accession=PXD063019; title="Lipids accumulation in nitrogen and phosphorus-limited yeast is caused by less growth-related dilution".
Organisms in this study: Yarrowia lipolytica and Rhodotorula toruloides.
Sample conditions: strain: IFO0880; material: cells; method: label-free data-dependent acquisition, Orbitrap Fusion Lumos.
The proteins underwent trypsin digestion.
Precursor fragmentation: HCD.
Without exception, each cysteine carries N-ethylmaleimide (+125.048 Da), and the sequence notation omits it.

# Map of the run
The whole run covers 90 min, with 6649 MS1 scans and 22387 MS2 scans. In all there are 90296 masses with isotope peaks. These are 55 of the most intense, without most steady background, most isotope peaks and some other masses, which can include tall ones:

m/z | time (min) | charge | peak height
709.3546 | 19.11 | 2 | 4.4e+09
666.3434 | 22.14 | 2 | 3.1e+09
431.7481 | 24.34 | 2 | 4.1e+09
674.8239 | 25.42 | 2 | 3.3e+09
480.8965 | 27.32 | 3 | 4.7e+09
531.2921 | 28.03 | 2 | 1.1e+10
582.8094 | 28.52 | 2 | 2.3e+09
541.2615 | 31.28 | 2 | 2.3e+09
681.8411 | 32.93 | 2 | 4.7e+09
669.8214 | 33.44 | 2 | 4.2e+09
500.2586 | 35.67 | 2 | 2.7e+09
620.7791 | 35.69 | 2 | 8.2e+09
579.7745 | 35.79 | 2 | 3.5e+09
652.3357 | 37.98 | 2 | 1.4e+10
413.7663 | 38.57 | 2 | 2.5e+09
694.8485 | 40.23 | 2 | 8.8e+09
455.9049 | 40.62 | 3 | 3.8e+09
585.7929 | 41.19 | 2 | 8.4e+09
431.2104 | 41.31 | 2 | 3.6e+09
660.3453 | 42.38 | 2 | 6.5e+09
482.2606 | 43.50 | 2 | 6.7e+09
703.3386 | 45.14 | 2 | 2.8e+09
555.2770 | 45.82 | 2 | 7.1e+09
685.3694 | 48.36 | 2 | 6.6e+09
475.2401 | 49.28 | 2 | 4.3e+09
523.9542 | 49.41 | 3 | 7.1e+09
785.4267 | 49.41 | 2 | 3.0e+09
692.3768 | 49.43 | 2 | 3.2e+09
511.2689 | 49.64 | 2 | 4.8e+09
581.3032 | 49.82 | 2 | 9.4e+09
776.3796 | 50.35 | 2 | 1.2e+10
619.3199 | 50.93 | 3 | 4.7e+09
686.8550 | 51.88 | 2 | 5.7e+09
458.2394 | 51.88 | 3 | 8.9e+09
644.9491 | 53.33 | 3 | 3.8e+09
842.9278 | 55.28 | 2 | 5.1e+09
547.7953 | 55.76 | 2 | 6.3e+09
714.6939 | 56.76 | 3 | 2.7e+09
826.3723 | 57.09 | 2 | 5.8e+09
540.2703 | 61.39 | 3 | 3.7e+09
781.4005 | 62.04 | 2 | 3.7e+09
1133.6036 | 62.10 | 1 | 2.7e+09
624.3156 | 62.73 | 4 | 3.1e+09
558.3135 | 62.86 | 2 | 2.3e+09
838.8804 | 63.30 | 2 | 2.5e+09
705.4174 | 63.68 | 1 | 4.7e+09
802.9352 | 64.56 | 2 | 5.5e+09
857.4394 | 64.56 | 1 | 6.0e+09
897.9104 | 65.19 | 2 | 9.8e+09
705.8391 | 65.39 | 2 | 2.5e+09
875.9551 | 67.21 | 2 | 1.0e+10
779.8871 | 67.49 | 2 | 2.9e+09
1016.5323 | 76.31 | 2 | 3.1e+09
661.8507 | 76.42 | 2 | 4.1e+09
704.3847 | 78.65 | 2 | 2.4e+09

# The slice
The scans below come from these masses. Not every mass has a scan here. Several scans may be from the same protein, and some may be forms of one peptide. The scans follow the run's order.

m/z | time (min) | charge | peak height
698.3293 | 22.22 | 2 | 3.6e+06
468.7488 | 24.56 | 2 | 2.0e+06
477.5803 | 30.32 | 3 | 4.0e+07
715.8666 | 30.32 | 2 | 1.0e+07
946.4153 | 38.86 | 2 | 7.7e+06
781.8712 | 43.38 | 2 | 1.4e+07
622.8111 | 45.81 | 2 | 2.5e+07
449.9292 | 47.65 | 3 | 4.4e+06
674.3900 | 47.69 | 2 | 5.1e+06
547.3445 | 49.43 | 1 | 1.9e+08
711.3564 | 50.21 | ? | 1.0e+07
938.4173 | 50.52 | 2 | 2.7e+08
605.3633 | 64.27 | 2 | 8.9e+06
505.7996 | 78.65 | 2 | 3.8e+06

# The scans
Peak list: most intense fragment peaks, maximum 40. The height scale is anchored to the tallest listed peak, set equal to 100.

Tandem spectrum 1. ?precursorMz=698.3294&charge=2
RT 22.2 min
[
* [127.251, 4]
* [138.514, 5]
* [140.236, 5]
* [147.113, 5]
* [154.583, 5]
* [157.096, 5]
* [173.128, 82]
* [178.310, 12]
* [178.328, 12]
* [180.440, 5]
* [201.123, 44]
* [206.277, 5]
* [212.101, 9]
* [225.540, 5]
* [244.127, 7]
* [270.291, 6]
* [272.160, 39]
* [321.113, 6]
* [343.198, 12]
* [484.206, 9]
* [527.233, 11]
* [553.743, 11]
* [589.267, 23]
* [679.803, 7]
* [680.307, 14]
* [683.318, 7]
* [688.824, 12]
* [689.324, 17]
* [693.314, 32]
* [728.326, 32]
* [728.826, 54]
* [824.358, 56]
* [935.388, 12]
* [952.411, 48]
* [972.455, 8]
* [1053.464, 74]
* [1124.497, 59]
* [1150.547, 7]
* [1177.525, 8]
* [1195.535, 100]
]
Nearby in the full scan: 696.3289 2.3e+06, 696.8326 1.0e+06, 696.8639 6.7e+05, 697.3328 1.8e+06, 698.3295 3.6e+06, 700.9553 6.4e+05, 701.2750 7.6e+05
Annotated peaks:
1195.535 → y11
173.128 → a2
1053.464 → y9
1124.497 → y10
824.358 → y7
952.411 → y8
201.123 → b2
272.160 → b3
693.314 → y6
589.267 → y11-H2O++
689.324 → precursor-H2O++
343.198 → b4
935.388 → y8-NH3
553.743 → y10-H2O++
527.233 → y9++
1177.525 → y11-H2O
244.127 → int AAT
Top hit: TVAATQMNETSSR
How sure: confident, 99%
Lower-ranked matches: none close

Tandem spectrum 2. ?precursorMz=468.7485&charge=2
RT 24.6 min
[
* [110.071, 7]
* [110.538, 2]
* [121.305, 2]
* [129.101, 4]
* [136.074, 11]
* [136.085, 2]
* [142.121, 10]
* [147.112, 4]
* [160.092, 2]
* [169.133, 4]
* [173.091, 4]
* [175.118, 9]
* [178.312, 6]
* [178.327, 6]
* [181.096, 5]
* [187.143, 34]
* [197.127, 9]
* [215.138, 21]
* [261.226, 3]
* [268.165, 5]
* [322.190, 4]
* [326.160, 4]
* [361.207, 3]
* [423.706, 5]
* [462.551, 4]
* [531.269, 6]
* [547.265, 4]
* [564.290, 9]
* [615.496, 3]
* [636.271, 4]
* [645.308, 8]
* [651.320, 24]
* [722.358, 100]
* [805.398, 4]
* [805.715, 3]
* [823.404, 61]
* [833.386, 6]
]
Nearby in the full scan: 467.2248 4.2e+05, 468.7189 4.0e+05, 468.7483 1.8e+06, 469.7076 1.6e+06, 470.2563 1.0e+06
Annotated peaks:
722.358 → y6
823.404 → y7
187.143 → a2
651.320 → y5
215.138 → b2
564.290 → y4
175.118 → y1
197.127 → b2-H2O
268.165 → b3-H2O
173.091 → int TA
805.398 → y7-H2O
326.160 → y5++
322.190 → y2
547.265 → y4-NH3
Top hit: ITASNQFR
How sure: confident, 99%
Lower-ranked matches: none close

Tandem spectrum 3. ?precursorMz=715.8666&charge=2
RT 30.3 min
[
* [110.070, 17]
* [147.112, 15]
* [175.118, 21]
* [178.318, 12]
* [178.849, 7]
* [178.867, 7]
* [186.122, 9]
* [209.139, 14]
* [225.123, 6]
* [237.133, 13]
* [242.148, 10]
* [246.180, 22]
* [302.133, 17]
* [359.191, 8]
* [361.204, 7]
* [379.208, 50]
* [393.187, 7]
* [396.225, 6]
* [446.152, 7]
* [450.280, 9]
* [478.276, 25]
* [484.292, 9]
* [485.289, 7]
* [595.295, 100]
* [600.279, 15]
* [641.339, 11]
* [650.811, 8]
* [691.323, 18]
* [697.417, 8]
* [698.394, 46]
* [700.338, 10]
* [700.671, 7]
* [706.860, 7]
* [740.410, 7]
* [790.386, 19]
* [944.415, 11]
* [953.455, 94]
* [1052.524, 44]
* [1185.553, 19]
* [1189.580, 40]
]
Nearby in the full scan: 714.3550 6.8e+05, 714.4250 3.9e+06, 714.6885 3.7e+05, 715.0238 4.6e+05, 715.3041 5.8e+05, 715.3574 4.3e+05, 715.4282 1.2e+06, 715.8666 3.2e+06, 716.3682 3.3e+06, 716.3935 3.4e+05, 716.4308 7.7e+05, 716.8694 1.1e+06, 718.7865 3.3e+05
Annotated peaks:
595.295 → y10++
953.455 → y8
379.208 → b3
1052.524 → y9
1189.580 → y10
478.276 → b4
246.180 → y2
790.386 → y7
1185.553 → b10
691.323 → y6
110.070 → imm(H)
147.112 → y1
209.139 → int HV-CO
237.133 → int HV
641.339 → b5
242.148 → b2
450.280 → a4
650.811 → y11-NH3++
706.860 → precursor-H2O++
361.204 → y3
446.152 → int TNDD
740.410 → b6
225.123 → b2-NH3
Top hit: LQHVYVTNDDVK
How sure: confident, 99%
Lower-ranked matches: none close

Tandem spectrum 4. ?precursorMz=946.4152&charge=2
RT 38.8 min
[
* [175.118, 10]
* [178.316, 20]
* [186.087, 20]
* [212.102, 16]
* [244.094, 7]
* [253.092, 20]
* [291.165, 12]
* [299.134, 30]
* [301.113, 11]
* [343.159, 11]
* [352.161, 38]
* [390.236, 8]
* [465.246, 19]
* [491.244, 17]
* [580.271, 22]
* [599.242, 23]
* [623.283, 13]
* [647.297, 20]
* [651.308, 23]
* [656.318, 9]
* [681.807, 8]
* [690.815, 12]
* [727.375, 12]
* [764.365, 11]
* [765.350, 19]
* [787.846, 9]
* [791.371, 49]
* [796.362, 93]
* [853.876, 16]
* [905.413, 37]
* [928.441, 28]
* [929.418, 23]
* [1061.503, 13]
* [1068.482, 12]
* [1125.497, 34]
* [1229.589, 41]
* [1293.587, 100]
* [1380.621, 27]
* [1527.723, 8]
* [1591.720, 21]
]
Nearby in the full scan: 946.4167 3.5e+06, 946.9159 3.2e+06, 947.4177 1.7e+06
Annotated peaks:
1293.587 → y12
796.362 → y15++
791.371 → y7
1229.589 → y12-CH4SO
905.413 → y8
1125.497 → y10
299.134 → int PNS
1380.621 → y13
599.242 → b6
1591.720 → y15
186.087 → b2
647.297 → y12++
212.102 → int PN
853.876 → y16++
1061.503 → y10-CH4SO
623.283 → y5
690.815 → y13++
727.375 → y7-CH4SO
1068.482 → y9
764.365 → y15-CH4SO++
301.113 → b3
175.118 → y1
787.846 → y15-NH3++
681.807 → y13-H2O++
1527.723 → y15-CH4SO
Top hit: NADPNSPAGYNPASM(ox)VDR
How sure: confident, 99%
Lower-ranked matches: none close

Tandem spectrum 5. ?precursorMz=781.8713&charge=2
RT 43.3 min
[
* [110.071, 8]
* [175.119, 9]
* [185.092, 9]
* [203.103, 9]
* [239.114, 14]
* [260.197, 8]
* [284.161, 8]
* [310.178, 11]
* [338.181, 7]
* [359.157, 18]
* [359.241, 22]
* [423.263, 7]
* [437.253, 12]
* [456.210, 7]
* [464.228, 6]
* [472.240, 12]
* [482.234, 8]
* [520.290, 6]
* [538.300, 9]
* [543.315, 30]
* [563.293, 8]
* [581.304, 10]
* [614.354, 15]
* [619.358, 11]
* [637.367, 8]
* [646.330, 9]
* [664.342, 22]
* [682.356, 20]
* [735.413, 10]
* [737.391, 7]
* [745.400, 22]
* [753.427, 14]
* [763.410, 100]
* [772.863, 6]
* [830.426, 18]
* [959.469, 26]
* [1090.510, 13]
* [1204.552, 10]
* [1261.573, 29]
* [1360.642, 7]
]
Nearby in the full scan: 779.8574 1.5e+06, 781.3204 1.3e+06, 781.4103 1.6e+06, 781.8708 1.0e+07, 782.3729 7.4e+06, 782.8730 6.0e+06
Annotated peaks:
543.315 → y5
1261.573 → y12
959.469 → y9
830.426 → y8
614.354 → y6
1090.510 → y10
1204.552 → y11
185.092 → b2-H2O
203.103 → b2
284.161 → b3-H2O
260.197 → y2
1360.642 → y13
456.210 → b5-NH3
772.863 → precursor-H2O++
Top hit: TTVGNMESEAPADIK
How sure: confident, 99%
Lower-ranked matches: none close

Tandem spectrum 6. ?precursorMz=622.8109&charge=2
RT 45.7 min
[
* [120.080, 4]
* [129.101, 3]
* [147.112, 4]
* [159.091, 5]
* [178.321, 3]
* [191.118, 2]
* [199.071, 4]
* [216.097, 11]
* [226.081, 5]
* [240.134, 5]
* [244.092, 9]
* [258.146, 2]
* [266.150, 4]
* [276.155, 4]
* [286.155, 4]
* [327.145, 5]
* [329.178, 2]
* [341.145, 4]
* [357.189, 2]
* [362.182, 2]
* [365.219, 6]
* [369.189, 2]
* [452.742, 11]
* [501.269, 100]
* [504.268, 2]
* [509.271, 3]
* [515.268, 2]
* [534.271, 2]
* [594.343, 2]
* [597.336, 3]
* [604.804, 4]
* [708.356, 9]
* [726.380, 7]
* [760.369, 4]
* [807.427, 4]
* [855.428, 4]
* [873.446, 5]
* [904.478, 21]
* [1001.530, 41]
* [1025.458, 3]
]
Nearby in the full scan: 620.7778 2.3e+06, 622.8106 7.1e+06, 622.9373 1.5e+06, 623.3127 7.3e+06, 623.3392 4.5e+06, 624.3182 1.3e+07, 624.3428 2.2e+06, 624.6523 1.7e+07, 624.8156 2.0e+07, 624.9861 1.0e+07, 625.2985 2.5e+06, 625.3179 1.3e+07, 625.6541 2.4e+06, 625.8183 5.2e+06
Annotated peaks:
501.269 → y9++
1001.530 → y9
904.478 → y8
216.097 → a2
452.742 → y8++
708.356 → y6
244.092 → b2
226.081 → b2-H2O
276.155 → y2
120.080 → imm(F)
807.427 → y7
147.112 → y1
341.145 → b3
129.101 → y1-H2O
597.336 → int PPVGFV
258.146 → y2-H2O
504.268 → y4
Top hit: NEPPVGFVEEK
How sure: confident, 99%
Lower-ranked matches: none close

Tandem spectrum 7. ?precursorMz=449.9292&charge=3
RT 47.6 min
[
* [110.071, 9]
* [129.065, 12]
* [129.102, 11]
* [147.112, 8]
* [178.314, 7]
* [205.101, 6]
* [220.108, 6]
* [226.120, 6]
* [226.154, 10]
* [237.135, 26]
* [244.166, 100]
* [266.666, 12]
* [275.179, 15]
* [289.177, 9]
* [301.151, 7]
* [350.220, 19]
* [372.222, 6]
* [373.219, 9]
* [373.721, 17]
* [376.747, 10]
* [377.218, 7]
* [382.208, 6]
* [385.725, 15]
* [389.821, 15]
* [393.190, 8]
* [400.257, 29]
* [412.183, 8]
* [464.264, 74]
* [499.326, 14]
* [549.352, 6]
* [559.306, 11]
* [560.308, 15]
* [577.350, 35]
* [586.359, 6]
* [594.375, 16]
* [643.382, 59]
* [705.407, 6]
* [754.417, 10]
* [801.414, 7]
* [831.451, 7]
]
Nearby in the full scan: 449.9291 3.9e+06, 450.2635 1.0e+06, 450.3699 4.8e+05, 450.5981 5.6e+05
Annotated peaks:
244.166 → y2
464.264 → b4
643.382 → y7
577.350 → b5
400.257 → y4
237.135 → b2
350.220 → b3
499.326 → y5
129.102 → y1-H2O
754.417 → y8-NH3
226.154 → y2-H2O
110.071 → imm(H)
289.177 → b5++
147.112 → y1
301.151 → int GSVG
831.451 → b8-H2O
377.218 → y8-H2O++
705.407 → b6
549.352 → a5
586.359 → y6
Top hit: VHLNLQGSVGVPK
How sure: confident, 99%
Lower-ranked matches: none close

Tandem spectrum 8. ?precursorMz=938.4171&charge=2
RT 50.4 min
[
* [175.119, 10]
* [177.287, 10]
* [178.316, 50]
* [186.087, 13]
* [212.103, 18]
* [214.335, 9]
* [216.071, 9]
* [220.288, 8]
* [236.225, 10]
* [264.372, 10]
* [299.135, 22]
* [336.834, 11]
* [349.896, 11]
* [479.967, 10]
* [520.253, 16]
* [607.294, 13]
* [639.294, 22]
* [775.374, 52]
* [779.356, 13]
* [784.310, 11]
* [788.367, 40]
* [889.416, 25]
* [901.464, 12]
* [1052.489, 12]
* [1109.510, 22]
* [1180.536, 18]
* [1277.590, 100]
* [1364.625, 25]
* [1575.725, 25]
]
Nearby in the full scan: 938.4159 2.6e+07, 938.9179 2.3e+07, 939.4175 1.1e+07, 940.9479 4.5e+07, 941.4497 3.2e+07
Relative to scan 4, this peptide measures about 16.00 Da lighter. The peaks in common include that scan's b2 and y1. Shifted by that mass: scan 4's y5 to 607.294, y7 to 775.374, y8 to 889.416, y9 to 1052.489, y10 to 1109.510.
Annotated peaks:
1277.590 → y12
775.374 → y7
788.367 → y15++
1575.725 → y15
889.416 → y8
1364.625 → y13
299.135 → int PNS
639.294 → y12++
1109.510 → y10
1180.536 → y11
212.103 → int PN
520.253 → y4
779.356 → y15-H2O++
186.087 → b2
607.294 → y5
1052.489 → y9
175.119 → y1
Top hit: NADPNSPAGYNPASMVDR
How sure: confident, 99%
Lower-ranked matches: none close

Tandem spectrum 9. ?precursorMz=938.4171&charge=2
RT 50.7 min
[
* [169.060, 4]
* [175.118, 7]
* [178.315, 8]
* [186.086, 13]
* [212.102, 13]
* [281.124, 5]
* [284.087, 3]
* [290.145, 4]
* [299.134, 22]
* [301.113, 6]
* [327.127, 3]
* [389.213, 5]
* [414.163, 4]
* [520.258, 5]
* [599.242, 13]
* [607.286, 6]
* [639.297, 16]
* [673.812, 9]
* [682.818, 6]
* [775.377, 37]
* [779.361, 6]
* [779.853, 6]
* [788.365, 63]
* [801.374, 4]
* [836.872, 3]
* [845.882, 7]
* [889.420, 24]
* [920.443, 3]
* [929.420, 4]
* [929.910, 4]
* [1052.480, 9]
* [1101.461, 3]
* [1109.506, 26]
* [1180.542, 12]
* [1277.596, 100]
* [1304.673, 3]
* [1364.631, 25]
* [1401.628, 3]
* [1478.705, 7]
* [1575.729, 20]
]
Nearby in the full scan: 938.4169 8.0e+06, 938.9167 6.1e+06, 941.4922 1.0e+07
Same precursor as scan 8 and at about the same time. Shared peaks include that scan's y9, y10, y11, y12, y12++, y13, y15 and y15++.
Annotated peaks:
1277.596 → y12
788.365 → y15++
775.377 → y7
1109.506 → y10
1364.631 → y13
889.420 → y8
299.134 → int PNS
1575.729 → y15
639.297 → y12++
186.086 → b2
212.102 → int PN
599.242 → b6
1180.542 → y11
673.812 → y13-H2O++
1052.480 → y9
175.118 → y1
845.882 → y16++
607.286 → y5
779.361 → y15-H2O++
682.818 → y13++
779.853 → y15-NH3++
301.113 → b3
281.124 → int PNS-H2O
389.213 → y3
520.258 → y4
929.420 → precursor-H2O++
290.145 → y2
929.910 → precursor-NH3++
414.163 → int DPNS
169.060 → b2-NH3
327.127 → int DPN
836.872 → y16-H2O++
284.087 → b3-NH3
1101.461 → b11
Top hit: NADPNSPAGYNPASMVDR
How sure: confident, 99%
Lower-ranked matches: none close

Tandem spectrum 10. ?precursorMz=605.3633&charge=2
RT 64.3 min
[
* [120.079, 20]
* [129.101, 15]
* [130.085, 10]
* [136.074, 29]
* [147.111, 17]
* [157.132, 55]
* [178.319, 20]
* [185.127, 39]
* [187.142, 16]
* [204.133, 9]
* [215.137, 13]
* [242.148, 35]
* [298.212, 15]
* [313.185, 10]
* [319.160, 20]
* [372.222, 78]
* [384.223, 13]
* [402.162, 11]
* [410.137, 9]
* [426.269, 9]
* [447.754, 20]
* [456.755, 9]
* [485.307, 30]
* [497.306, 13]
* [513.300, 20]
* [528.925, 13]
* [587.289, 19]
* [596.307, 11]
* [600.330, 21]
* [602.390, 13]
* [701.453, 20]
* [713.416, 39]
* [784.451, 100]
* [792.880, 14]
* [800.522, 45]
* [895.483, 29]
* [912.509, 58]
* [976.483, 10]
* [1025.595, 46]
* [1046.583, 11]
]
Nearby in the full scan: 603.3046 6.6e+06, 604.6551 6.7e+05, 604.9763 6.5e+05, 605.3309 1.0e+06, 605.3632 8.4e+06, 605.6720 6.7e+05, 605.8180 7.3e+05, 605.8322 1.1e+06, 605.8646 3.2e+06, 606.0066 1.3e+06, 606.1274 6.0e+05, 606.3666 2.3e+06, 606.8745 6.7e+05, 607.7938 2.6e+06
Annotated peaks:
784.451 → y7
372.222 → y3
912.509 → y8
157.132 → a2
1025.595 → y9
185.127 → b2
713.416 → y6
242.148 → int IQ
485.307 → y4
895.483 → y8-NH3
600.330 → y5
513.300 → y9++
447.754 → y8-H2O++
147.111 → y1
298.212 → b3
129.101 → y1-H2O
497.306 → b5
1046.583 → b10-NH3
313.185 → int IQA
130.085 → y1-NH3
426.269 → b4
456.755 → y8++
Top hit: AIIQALDLPQK
How sure: confident, 99%
Lower-ranked matches: none close

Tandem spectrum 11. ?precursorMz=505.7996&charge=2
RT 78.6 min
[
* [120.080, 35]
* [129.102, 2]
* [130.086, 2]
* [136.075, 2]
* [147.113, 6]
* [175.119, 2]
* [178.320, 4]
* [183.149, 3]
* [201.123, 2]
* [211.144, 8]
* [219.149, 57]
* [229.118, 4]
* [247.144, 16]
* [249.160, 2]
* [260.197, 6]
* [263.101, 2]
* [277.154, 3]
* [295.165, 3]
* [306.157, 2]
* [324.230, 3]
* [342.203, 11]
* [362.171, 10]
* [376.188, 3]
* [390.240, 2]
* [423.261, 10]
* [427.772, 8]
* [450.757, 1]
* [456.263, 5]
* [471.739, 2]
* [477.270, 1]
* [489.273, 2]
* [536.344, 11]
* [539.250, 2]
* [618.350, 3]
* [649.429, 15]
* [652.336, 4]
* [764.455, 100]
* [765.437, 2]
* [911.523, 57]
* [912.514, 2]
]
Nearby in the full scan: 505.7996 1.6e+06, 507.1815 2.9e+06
Annotated peaks:
764.455 → y6
219.149 → a2
911.523 → y7
120.080 → imm(F)
247.144 → b2
649.429 → y5
342.203 → int DIL
536.344 → y4
423.261 → y3
362.171 → b3
260.197 → y2
147.113 → y1
456.263 → y7++
229.118 → int DI
277.154 → int LY
376.188 → int FDI
136.075 → imm(Y)
390.240 → int ILY
129.102 → y1-H2O
130.086 → y1-NH3
249.160 → int LY-CO
489.273 → int FDIL
201.123 → int DI-CO
263.101 → int FD
Top hit: VFDILYIK
How sure: confident, 99%
Lower-ranked matches: none close

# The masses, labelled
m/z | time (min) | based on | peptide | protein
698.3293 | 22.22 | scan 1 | TVAATQMNETSSR | BY PROTMAP: gi|647402938|emb|CDR49126.1| RHTO0S23e01178g1_1 [Rhodosporidium toruloides] (A0A0K3C6B6)
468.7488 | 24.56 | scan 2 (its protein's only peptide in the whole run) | ITASNQFR | Ubiquitin-like protein ATG12 (A0A061B9Z2) (rests on one peptide)
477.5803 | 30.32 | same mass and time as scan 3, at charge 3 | LQHVYVTNDDVK | PROCN (NUC071) domain-domain containing protein (A0A2T0A6H1)
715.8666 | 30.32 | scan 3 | LQHVYVTNDDVK | PROCN (NUC071) domain-domain containing protein (A0A2T0A6H1)
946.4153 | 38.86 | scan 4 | NADPNSPAGYNPASM(ox)VDR | PROCN (NUC071) domain-domain containing protein (A0A2T0A6H1)
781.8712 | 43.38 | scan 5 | TTVGNMESEAPADIK | a variant or close relative of BY PROTMAP: gi|647402938|emb|CDR49126.1| RHTO0S23e01178g1_1 [Rhodosporidium toruloides] (A0A0K3C6B6)
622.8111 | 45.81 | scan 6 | NEPPVGFVEEK | CnHHK4 protein (A0A2S9ZWT2)
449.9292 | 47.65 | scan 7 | VHLNLQGSVGVPK | CnHHK4 protein (A0A2S9ZWT2)
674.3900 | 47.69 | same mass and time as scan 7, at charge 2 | VHLNLQGSVGVPK | CnHHK4 protein (A0A2S9ZWT2)
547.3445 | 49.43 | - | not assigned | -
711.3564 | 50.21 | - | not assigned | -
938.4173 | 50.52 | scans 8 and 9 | NADPNSPAGYNPASMVDR | PROCN (NUC071) domain-domain containing protein (A0A2T0A6H1)
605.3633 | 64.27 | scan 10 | AIIQALDLPQK | DNA ligase (A0A0K3C6X6)
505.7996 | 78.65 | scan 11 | VFDILYIK | DNA ligase (A0A0K3C6X6)

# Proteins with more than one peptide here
- Scans 1 and 5: 2 peptides of BY PROTMAP: gi|647402938|emb|CDR49126.1| RHTO0S23e01178g1_1 [Rhodosporidium toruloides] (FGENESH: predicted gene_1.48, A0A0K3C6B6) or of its close relatives.
- Scans 3, 4, 8 and 9: 2 peptides of PROCN (NUC071) domain-domain containing protein (AAT19DRAFT_15176, A0A2T0A6H1). These scans cover residues 2074-2085 and 2226-2243 of its 2321 residues.
- Scans 6 and 7: 2 peptides of CnHHK4 protein (AAT19DRAFT_11443, A0A2S9ZWT2). These scans cover residues 812-822 and 1307-1319 of its 2546 residues.
- Scans 10 and 11: 2 peptides of DNA ligase (FGENESH: predicted gene_2.459, A0A0K3C6X6). These scans cover residues 363-373 and 684-691 of its 1333 residues.